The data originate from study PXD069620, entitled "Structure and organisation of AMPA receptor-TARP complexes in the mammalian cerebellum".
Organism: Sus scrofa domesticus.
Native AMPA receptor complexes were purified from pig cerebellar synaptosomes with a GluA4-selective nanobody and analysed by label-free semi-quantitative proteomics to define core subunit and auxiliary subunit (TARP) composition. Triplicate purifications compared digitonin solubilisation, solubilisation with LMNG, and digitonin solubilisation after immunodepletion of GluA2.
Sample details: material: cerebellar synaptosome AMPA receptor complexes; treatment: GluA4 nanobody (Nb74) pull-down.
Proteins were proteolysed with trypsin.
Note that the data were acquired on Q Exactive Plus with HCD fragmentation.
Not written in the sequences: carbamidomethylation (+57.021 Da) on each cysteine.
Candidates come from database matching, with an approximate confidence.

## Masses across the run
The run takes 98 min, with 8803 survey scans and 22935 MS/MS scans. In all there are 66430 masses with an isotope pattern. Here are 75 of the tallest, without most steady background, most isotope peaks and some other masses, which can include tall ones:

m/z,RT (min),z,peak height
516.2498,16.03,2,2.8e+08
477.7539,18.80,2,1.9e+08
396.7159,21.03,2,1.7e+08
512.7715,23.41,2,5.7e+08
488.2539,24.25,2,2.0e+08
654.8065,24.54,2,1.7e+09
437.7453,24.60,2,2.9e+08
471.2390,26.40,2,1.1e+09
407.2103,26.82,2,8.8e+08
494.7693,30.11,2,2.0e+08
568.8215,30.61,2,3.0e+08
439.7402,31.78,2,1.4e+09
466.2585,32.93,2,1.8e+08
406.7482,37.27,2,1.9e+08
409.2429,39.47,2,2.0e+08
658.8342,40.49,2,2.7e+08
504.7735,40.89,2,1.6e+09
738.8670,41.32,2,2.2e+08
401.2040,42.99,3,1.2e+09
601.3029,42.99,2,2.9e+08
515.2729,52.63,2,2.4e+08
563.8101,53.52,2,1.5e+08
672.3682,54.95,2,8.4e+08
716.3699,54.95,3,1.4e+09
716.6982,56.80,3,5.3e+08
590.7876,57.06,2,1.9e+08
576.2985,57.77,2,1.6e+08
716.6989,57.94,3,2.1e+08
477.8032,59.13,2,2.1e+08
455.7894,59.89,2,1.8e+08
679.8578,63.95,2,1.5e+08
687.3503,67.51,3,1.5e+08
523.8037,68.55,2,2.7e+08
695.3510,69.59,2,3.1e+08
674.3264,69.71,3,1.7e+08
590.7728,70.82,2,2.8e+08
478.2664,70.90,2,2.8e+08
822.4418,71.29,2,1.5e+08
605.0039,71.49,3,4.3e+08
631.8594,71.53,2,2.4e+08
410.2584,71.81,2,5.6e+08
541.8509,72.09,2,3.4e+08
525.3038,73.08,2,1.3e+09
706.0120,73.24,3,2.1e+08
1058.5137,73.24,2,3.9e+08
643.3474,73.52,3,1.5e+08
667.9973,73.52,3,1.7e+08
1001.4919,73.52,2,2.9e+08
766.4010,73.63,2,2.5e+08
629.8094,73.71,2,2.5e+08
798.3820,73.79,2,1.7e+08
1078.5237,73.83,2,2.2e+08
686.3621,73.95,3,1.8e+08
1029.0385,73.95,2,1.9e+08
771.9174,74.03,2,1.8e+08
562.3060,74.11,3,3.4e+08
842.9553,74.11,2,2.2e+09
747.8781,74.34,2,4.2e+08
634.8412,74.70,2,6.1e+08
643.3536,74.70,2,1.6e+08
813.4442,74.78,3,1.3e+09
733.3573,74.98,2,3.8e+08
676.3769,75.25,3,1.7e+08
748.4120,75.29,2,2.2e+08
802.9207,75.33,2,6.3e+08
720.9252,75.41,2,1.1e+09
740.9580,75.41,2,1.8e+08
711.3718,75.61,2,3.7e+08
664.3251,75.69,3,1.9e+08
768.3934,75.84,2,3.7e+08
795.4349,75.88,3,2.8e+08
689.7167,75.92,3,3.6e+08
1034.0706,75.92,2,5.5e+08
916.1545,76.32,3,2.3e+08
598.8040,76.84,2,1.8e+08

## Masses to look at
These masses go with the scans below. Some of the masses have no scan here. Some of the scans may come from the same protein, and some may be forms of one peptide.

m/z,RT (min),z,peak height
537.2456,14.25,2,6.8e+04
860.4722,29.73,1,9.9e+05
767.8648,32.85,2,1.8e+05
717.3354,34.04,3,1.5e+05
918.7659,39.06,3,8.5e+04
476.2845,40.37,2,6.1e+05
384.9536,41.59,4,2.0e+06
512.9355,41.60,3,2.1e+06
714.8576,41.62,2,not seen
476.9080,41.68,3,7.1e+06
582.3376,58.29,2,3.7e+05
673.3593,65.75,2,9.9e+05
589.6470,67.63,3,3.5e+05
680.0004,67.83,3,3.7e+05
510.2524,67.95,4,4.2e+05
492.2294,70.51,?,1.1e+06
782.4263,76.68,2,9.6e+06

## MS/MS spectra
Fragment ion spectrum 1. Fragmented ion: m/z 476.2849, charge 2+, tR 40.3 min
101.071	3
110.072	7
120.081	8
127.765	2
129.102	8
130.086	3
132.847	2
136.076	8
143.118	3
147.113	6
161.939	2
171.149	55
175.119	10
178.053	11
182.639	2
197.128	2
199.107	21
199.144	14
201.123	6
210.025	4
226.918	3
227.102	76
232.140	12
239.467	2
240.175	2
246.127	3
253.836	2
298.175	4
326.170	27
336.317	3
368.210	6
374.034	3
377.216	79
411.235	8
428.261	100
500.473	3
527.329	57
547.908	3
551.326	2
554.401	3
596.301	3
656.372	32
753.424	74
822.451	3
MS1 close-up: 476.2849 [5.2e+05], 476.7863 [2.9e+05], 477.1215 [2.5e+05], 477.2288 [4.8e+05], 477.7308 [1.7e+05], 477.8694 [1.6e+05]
Labelled peaks: 171.149 -> a2+; 175.119 -> y1+; 197.128 -> int(VP); 199.107 -> int(PE-CO); 199.144 -> b2+; 227.102 -> int(PE); 232.140 -> y2+; 326.170 -> int(VPE); 368.210 -> y7-H2O++; 377.216 -> y7++; 411.235 -> y4-NH3+; 428.261 -> y4+; 527.329 -> y5+; 656.372 -> y6+; 753.424 -> y7+
Ranked matches:
  VVPEVPVGR: 99%

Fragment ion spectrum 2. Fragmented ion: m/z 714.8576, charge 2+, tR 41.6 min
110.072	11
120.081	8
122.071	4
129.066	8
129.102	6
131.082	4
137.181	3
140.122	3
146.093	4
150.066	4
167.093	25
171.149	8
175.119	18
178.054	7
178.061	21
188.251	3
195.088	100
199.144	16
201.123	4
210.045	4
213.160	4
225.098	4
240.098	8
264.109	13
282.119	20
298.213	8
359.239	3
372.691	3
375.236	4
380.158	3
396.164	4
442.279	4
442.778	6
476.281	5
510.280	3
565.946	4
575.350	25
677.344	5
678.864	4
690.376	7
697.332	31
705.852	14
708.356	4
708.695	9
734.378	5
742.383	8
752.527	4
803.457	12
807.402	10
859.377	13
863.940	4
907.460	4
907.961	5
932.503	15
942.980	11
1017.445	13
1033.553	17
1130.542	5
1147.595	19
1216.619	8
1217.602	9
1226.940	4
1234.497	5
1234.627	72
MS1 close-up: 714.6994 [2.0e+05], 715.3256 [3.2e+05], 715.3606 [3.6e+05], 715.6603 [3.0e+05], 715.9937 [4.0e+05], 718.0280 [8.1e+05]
Labelled peaks: 110.072 -> immonium H; 167.093 -> a2+; 175.119 -> y1+; 195.088 -> b2+; 201.123 -> int(VT); 225.098 -> int(HS); 264.109 -> b3-H2O+; 282.119 -> b3+; 375.236 -> y3+; 396.164 -> b4+; 476.281 -> y4+; 575.350 -> y5+; 677.344 -> y12-H2O++; 690.376 -> y6+; 705.852 -> prec-H2O++; 803.457 -> y7+; 932.503 -> y8+; 1033.553 -> y9+; 1147.595 -> y10+; 1216.619 -> y11-H2O+; 1217.602 -> y11-NH3+; 1234.627 -> y11+
Ranked matches:
  GHSNTEIDVTSLR: 99%

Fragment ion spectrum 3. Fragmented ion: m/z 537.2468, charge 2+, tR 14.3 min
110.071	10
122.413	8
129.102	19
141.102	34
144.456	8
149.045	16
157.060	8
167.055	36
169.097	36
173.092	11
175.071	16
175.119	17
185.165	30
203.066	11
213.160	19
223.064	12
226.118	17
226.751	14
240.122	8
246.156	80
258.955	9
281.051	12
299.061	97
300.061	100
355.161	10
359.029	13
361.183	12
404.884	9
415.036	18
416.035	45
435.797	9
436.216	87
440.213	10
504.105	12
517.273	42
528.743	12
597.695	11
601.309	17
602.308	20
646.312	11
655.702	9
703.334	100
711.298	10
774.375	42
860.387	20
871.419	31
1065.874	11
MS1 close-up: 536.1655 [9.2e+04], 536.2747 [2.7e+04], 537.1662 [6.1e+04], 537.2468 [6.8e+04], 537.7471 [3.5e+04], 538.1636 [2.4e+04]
Labelled peaks: 175.071 -> a2+; 175.119 -> y1+; 203.066 -> b2+; 226.118 -> int(PAG); 246.156 -> y2+; 355.161 -> int(PAGE); 361.183 -> y3+; 436.216 -> y9++; 517.273 -> y5+; 646.312 -> y6+; 703.334 -> y7+; 774.375 -> y8+; 871.419 -> y9+
Ranked matches:
  SDPAGEGVDAR: 99%

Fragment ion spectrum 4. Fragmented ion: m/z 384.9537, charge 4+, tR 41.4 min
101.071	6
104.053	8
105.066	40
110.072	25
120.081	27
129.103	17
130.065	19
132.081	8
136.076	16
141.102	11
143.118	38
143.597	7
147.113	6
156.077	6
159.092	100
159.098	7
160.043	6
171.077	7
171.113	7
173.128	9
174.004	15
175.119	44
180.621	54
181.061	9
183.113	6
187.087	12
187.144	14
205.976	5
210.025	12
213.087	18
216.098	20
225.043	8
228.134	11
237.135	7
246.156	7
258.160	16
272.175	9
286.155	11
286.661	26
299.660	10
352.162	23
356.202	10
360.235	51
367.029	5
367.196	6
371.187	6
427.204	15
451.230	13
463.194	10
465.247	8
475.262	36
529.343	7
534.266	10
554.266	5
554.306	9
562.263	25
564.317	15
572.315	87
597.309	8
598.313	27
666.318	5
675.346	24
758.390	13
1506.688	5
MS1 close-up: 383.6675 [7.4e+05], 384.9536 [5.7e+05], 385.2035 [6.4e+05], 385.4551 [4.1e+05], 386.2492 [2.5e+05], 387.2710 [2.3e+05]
Labelled peaks: 101.071 -> immonium Q; 110.072 -> immonium H; 143.597 -> y2-NH3++; 159.092 -> y4+++; 175.119 -> y1+; 180.621 -> y3++; 213.087 -> int(PD); 216.098 -> b2+; 228.134 -> int(QV); 237.135 -> int(HV); 286.661 -> y5++; 352.162 -> int(VDH); 360.235 -> y3+; 371.187 -> y6-NH3++; 451.230 -> int(VDHV); 465.247 -> int(DHVI); 475.262 -> y4+; 554.306 -> y9++; 572.315 -> y5+; 666.318 -> b6+; 758.390 -> y6+
Ranked matches:
  SQVDHVIWPDGKR: 99%

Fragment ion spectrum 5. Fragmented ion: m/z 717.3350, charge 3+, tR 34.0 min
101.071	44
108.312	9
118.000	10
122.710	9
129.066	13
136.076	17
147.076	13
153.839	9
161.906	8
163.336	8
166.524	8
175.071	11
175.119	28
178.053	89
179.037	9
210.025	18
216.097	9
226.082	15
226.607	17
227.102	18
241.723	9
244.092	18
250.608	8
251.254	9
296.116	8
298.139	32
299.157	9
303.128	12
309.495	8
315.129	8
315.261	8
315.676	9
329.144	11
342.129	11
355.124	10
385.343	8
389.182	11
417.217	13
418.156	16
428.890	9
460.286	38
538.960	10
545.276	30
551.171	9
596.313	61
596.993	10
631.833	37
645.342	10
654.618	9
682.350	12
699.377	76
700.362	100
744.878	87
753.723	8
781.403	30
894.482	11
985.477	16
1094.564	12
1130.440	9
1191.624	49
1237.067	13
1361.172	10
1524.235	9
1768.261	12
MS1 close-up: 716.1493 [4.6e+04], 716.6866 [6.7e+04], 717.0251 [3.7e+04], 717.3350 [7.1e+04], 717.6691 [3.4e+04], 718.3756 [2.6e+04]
Labelled peaks: 101.071 -> immonium Q; 147.076 -> a2+; 175.071 -> b2+; 175.119 -> y1+; 298.139 -> int(PEA); 303.128 -> b3+; 342.129 -> int(DPE); 417.217 -> y4+; 418.156 -> b4+; 545.276 -> y5+; 596.313 -> y11++; 631.833 -> y12++; 744.878 -> y14++; 781.403 -> y7+; 894.482 -> y8+; 1094.564 -> y10+; 1191.624 -> y11+
Ranked matches:
  SSQDQDPEAPAELHVQGQGR picked at isotope +1: 99%

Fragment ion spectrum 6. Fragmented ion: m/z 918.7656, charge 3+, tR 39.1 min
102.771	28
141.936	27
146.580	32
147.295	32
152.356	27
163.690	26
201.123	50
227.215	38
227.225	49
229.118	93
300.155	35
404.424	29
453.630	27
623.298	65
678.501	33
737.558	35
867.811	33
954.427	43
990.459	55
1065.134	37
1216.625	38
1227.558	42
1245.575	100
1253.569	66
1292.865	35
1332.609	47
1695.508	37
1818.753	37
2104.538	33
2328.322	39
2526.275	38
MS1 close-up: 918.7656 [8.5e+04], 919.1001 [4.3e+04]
Labelled peaks: 201.123 -> a2+; 229.118 -> b2+; 300.155 -> b3+; 623.298 -> y12++; 990.459 -> y9+; 1227.558 -> y24++; 1245.575 -> y12+; 1253.569 -> b12+; 1332.609 -> y13+
Ranked matches:
  DLAPSGSRDEPQPASPSAGQDCAQALK picked at isotope +1: 60%

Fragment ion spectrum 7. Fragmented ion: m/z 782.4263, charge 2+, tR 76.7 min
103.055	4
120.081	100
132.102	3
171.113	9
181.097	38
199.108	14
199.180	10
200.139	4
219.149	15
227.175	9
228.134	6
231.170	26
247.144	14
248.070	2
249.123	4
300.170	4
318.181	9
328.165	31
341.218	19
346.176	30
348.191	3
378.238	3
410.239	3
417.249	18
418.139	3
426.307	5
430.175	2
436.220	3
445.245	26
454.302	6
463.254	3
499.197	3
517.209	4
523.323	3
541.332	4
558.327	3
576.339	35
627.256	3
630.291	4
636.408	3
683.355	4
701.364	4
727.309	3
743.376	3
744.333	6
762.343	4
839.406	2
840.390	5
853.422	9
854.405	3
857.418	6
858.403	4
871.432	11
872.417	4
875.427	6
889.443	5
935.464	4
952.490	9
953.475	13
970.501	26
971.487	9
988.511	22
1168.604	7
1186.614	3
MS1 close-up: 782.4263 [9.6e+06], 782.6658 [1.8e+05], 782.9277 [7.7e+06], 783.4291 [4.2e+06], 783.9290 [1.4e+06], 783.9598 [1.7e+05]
Labelled peaks: 120.081 -> immonium F; 132.102 -> y1+; 171.113 -> int(PT-CO); 181.097 -> int(PT-H2O); 199.108 -> int(PT); 199.180 -> a2+; 200.139 -> int(LN-CO); 219.149 -> int(FV-CO); 227.175 -> b2+; 228.134 -> int(LN); 231.170 -> y2+; 247.144 -> int(FV); 248.070 -> int(SC); 249.123 -> int(TF); 328.165 -> int(PTF-H2O); 341.218 -> b3+; 346.176 -> int(PTF); 348.191 -> int(TFV); 378.238 -> y3+; 426.307 -> a4+; 445.245 -> int(VPTF); 454.302 -> b4+; 523.323 -> b5-H2O+; 541.332 -> b5+; 558.327 -> y5-H2O+; 576.339 -> y5+; 683.355 -> b6-H2O+; 701.364 -> b6+; 871.432 -> b8-H2O+; 872.417 -> b8-NH3+; 889.443 -> b8+; 970.501 -> b9-H2O+; 971.487 -> b9-NH3+; 988.511 -> b9+; 1168.604 -> b11-H2O+; 1186.614 -> b11+
Ranked matches:
  LLNLSCSTVPTFVL: 99%

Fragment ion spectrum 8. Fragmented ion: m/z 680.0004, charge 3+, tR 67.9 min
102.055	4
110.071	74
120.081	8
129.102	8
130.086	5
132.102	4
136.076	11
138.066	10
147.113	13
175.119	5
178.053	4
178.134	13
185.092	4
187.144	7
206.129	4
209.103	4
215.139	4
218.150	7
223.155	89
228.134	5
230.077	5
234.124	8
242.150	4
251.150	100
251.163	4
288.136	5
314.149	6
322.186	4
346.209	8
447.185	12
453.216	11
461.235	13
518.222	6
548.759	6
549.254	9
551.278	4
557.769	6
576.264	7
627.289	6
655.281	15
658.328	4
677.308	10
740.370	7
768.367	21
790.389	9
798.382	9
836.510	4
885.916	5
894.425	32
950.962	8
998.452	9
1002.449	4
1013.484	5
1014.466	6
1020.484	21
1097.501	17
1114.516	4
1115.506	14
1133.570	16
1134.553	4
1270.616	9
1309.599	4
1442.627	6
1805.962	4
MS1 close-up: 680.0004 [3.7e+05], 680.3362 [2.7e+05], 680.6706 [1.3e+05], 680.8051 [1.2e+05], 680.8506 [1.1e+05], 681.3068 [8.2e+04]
Labelled peaks: 102.055 -> immonium E; 110.071 -> immonium H; 120.081 -> immonium F; 129.102 -> y1-H2O+; 130.086 -> y1-NH3+; 147.113 -> y1+; 185.092 -> int(PS); 187.144 -> int(LT-CO); 209.103 -> int(AH); 215.139 -> int(LT); 218.150 -> y2+; 223.155 -> a2+; 251.150 -> b2+; 322.186 -> int(AHL); 346.209 -> y3+; 447.185 -> int(PSFD); 453.216 -> b8++; 461.235 -> y4+; 518.222 -> int(PSFDA); 551.278 -> b10-H2O++; 576.264 -> y5+; 655.281 -> int(PSFDAH); 677.308 -> y6+; 740.370 -> a7+; 768.367 -> b7+; 790.389 -> y7+; 885.916 -> y16-NH3++; 894.425 -> y16++; 950.962 -> y17++; 1020.484 -> y9+; 1133.570 -> y10+; 1270.616 -> y11+
Ranked matches:
  HLPSFDAHLTELTDDQAK: 99%

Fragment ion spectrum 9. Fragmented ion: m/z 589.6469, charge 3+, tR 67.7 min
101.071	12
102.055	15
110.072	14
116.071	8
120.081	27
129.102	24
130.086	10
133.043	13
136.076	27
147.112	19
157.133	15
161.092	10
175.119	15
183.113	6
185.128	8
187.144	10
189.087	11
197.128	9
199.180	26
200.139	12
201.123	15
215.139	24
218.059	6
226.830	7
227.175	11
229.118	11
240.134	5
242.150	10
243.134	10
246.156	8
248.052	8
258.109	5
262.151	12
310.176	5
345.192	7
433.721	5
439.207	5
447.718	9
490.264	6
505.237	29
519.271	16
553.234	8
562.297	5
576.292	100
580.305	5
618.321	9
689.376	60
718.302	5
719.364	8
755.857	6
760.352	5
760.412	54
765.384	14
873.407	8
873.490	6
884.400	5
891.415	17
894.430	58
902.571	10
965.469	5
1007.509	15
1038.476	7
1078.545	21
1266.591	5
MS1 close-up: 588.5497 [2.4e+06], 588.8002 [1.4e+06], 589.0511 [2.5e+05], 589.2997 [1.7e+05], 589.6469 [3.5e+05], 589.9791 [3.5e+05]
Labelled peaks: 101.071 -> immonium Q; 102.055 -> immonium E; 110.072 -> immonium H; 133.043 -> immonium C(cam); 157.133 -> int(LA-CO); 175.119 -> y1+; 183.113 -> int(TV-H2O); 185.128 -> int(LA); 187.144 -> a2+; 197.128 -> b2-H2O+; 201.123 -> int(TV); 215.139 -> b2+; 218.059 -> int(GC); 242.150 -> int(ALG); 243.134 -> int(EL); 246.156 -> y2+; 258.109 -> int(QE); 345.192 -> y6++; 439.207 -> b8-NH3++; 447.718 -> b8++; 519.271 -> y4+; 562.297 -> b5-H2O+; 576.292 -> y5+; 580.305 -> b5+; 689.376 -> y6+; 760.412 -> y7+; 765.384 -> b7+; 873.490 -> y8+; 894.430 -> b8+; 1007.509 -> b9+; 1078.545 -> b10+
Ranked matches:
  LTVHEGQELALGCLAR: 99%

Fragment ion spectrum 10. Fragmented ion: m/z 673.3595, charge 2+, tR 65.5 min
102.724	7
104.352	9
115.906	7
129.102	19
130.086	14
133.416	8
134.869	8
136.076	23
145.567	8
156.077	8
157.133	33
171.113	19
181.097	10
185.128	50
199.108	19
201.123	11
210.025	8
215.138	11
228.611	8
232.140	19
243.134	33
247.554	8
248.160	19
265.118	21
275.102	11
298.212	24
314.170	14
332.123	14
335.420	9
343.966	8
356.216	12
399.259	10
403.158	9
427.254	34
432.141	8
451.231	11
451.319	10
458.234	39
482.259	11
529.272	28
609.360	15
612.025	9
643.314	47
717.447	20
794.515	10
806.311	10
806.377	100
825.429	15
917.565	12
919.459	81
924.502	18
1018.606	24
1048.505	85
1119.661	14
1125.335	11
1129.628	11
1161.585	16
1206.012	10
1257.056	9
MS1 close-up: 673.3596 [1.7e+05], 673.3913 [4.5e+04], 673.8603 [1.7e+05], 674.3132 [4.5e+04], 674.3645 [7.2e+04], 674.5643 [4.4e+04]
Labelled peaks: 136.076 -> immonium Y; 157.133 -> a2+; 185.128 -> b2+; 215.138 -> int(IE-CO); 232.140 -> y2+; 243.134 -> int(IE); 298.212 -> b3+; 356.216 -> int(LIE); 399.259 -> a4+; 427.254 -> b4+; 451.231 -> y8-H2O++; 458.234 -> y4+; 529.272 -> y5+; 643.314 -> y6+; 806.377 -> y7+; 919.459 -> y8+; 1048.505 -> y9+; 1161.585 -> y10+
Ranked matches:
  ALIELYNAPEGR: 99%

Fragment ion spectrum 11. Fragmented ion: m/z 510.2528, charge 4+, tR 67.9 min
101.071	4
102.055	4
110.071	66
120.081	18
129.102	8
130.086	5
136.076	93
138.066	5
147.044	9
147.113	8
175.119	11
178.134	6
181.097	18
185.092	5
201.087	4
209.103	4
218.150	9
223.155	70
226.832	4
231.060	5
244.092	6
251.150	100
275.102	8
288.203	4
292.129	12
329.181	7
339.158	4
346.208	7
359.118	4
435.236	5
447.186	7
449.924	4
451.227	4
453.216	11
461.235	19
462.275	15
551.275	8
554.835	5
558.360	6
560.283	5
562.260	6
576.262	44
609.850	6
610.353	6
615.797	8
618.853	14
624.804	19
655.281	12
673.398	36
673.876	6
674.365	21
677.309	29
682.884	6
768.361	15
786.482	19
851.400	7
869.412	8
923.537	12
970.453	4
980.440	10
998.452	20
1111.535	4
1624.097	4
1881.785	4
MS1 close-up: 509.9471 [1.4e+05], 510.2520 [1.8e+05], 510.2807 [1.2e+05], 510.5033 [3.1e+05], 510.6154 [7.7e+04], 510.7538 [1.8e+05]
Same neutral mass as scan 8, at another charge and at about the same time. The peaks in common include scan 8's b7+, b8++, y1+, y2+, y3+, y4+, y5+ and y6+.
Labelled peaks: 101.071 -> immonium Q; 102.055 -> immonium E; 110.071 -> immonium H; 120.081 -> immonium F; 129.102 -> y1-H2O+; 130.086 -> y1-NH3+; 147.113 -> y1+; 185.092 -> int(PS); 209.103 -> int(AH); 218.150 -> y2+; 223.155 -> a2+; 231.060 -> int(DD); 244.092 -> int(DQ); 251.150 -> b2+; 329.181 -> y3-NH3+; 339.158 -> y6++; 346.208 -> y3+; 359.118 -> int(DDQ); 435.236 -> b4+; 447.186 -> int(PSFD); 453.216 -> b8++; 461.235 -> y4+; 551.275 -> b10-H2O++; 560.283 -> b10++; 576.262 -> y5+; 615.797 -> b11-H2O++; 624.804 -> b11++; 655.281 -> int(PSFDAH); 677.309 -> y6+; 768.361 -> b7+
Ranked matches:
  HLPSFDAHLTELTDDQAK: 99%

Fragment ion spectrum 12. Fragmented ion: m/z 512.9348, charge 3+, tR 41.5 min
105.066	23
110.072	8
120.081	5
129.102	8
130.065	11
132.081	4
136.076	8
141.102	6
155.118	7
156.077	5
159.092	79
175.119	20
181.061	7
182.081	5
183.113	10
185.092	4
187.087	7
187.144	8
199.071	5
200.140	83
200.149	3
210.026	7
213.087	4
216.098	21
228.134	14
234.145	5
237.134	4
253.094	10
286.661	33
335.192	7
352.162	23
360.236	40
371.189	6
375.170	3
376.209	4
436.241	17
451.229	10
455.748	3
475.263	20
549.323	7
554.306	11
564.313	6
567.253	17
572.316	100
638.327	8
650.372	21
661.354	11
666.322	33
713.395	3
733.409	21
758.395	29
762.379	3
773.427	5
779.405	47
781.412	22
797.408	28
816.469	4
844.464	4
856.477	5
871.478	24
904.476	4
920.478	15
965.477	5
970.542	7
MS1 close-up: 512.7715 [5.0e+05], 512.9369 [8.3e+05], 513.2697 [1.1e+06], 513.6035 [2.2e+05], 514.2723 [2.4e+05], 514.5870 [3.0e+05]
The same neutral mass as scan 4, at another charge and at about the same time. Shared peaks include that scan's b6+, y1+, y3+, y4+, y5+, y5++, y6+ and y9++.
Labelled peaks: 110.072 -> immonium H; 159.092 -> immonium W; 175.119 -> y1+; 185.092 -> int(PD-CO); 199.071 -> b2-NH3+; 200.140 -> int(QV-CO); 213.087 -> int(PD); 216.098 -> b2+; 228.134 -> int(QV); 237.134 -> int(HV); 253.094 -> int(DH); 286.661 -> y5++; 352.162 -> int(VDH); 360.236 -> y3+; 371.189 -> y6-NH3++; 436.241 -> y7++; 451.229 -> int(VDHV); 475.263 -> y4+; 554.306 -> y9++; 567.253 -> b5+; 572.316 -> y5+; 638.327 -> a6+; 661.354 -> y11++; 666.322 -> b6+; 758.395 -> y6+; 762.379 -> b7-NH3+; 779.405 -> b7+; 871.478 -> y7+; 965.477 -> b8+; 970.542 -> y8+
Ranked matches:
  SQVDHVIWPDGKR: 99%

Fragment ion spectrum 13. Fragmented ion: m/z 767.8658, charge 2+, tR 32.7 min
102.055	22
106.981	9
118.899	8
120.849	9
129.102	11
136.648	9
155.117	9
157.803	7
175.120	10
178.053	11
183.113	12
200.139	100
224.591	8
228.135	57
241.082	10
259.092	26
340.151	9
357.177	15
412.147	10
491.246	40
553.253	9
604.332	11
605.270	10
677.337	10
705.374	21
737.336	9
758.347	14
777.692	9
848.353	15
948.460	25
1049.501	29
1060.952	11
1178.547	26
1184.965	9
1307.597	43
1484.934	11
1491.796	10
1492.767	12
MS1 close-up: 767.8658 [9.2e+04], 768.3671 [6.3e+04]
Labelled peaks: 102.055 -> immonium E; 129.102 -> y1-H2O+; 200.139 -> a2+; 228.135 -> b2+; 241.082 -> int(EE-H2O); 259.092 -> int(EE); 340.151 -> b3-NH3+; 357.177 -> b3+; 491.246 -> y5+; 604.332 -> y6+; 705.374 -> y7+; 948.460 -> y9+; 1049.501 -> y10+; 1178.547 -> y11+; 1307.597 -> y12+
Ranked matches:
  NLEETNETLGDTAK: 99%

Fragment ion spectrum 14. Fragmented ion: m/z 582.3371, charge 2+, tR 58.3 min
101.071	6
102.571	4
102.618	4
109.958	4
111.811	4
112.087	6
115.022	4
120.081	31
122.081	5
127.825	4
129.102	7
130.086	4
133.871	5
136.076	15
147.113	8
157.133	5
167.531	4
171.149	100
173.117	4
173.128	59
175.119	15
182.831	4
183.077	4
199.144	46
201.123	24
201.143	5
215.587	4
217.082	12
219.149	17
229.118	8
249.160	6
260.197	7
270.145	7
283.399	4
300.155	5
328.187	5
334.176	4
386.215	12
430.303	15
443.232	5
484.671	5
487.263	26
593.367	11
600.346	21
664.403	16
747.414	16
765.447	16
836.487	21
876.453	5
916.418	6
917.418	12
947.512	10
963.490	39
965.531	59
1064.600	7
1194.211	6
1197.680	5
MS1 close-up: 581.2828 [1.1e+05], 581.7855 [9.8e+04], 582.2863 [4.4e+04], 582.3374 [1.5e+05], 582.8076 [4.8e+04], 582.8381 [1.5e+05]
Labelled peaks: 129.102 -> y1-H2O+; 130.086 -> y1-NH3+; 136.076 -> immonium Y; 147.113 -> y1+; 171.149 -> a2+; 199.144 -> b2+; 201.123 -> int(VE-CO); 229.118 -> int(VE); 260.197 -> y2+; 300.155 -> int(VEA); 328.187 -> b3+; 334.176 -> int(YGL); 430.303 -> y4+; 593.367 -> y5+; 664.403 -> y6+; 765.447 -> y7+; 836.487 -> y8+; 947.512 -> y9-H2O+; 965.531 -> y9+; 1064.600 -> y10+
Ranked matches:
  VVEATAYGLIK: 99%

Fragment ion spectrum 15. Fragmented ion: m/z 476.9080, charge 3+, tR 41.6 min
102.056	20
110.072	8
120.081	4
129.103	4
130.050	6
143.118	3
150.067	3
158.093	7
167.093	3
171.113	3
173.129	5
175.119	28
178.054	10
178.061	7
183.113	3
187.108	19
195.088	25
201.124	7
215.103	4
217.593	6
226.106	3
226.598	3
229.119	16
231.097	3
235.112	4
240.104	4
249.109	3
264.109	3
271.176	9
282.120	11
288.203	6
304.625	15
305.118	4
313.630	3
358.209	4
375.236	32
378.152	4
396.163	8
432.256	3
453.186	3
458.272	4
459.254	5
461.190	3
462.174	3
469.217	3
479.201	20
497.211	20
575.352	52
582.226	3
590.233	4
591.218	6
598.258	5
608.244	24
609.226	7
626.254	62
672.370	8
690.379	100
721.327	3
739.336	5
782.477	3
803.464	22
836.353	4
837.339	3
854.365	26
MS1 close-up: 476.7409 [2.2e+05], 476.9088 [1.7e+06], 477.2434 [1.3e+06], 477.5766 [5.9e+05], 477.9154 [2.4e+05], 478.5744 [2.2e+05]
Same neutral mass as scan 2, at another charge and at about the same time. The peaks in common include scan 2's b2+, b3+, b4+, y1+, y3+, y5+, y6+ and y7+.
Labelled peaks: 102.056 -> immonium E; 110.072 -> immonium H; 158.093 -> y1-NH3+; 167.093 -> a2+; 173.129 -> int(VT-CO); 175.119 -> y1+; 183.113 -> int(VT-H2O); 187.108 -> int(DV-CO); 195.088 -> b2+; 201.124 -> int(VT); 215.103 -> int(DV); 229.119 -> int(ID); 231.097 -> int(TE); 240.104 -> b5-H2O++; 249.109 -> b5++; 264.109 -> b3-H2O+; 271.176 -> y2-NH3+; 282.120 -> b3+; 288.203 -> y2+; 304.625 -> b6-H2O++; 305.118 -> b6-NH3++; 313.630 -> b6++; 358.209 -> y3-NH3+; 375.236 -> y3+; 378.152 -> b4-H2O+; 396.163 -> b4+; 458.272 -> y4-H2O+; 459.254 -> y4-NH3+; 469.217 -> a5+; 479.201 -> b5-H2O+; 497.211 -> b5+; 575.352 -> y5+; 598.258 -> a6+; 608.244 -> b6-H2O+; 609.226 -> b6-NH3+; 626.254 -> b6+; 672.370 -> y6-H2O+; 690.379 -> y6+; 721.327 -> b7-H2O+; 739.336 -> b7+; 803.464 -> y7+; 836.353 -> b8-H2O+; 837.339 -> b8-NH3+; 854.365 -> b8+
Ranked matches:
  GHSNTEIDVTSLR: 99%

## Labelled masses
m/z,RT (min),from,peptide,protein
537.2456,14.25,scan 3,SDPAGEGVDAR,Transport and Golgi organization protein 1 homolog (A0A8D1DHG8)
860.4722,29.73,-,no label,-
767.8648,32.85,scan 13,NLEETNETLGDTAK,Transport and Golgi organization protein 1 homolog (A0A8D1DHG8)
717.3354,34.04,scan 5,SSQDQDPEAPAELHVQGQGR picked at isotope +1,Transport and Golgi organization protein 1 homolog (A0A8D1DHG8)
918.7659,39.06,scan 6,DLAPSGSRDEPQPASPSAGQDCAQALK picked at isotope +1 (uncertain),"Transport and Golgi organization protein 1 homolog (A0A8D1DHG8), if the peptide is right"
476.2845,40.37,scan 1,VVPEVPVGR,IGSF8
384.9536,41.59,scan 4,SQVDHVIWPDGKR,AHCYL1
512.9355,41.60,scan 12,SQVDHVIWPDGKR,AHCYL1
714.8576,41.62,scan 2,GHSNTEIDVTSLR,AHCYL1
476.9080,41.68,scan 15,GHSNTEIDVTSLR,AHCYL1
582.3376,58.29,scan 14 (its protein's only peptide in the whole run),VVEATAYGLIK,KIT (rests on one peptide)
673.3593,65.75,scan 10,ALIELYNAPEGR,AHCYL1
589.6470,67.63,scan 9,LTVHEGQELALGCLAR,IGSF8
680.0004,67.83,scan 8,HLPSFDAHLTELTDDQAK,AHCYL1
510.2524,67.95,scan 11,HLPSFDAHLTELTDDQAK,AHCYL1
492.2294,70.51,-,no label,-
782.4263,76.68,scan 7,LLNLSCSTVPTFVL,AHCYL1

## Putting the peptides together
- Scans 1 and 9: 2 peptides of Immunoglobulin superfamily member 8 (IGSF8, A0A4X1VTI3). These scans cover residues 288-303 and 319-327 of its 727 residues.
- Scans 2, 4, 7, 8, 10, 11, 12 and 15: 5 peptides of Adenosylhomocysteinase (AHCYL1, A0A4X1TEF2). These scans cover residues 398-410, 421-433, 442-455, 465-476 and 496-513 of its 530 residues.
- Scans 3, 5 and 13: 3 peptides of Transport and Golgi organization protein 1 homolog (A0A8D1DHG8). These scans cover residues 446-465, 785-795 and 1506-1519 of its 2164 residues. Scan 6 may belong here too.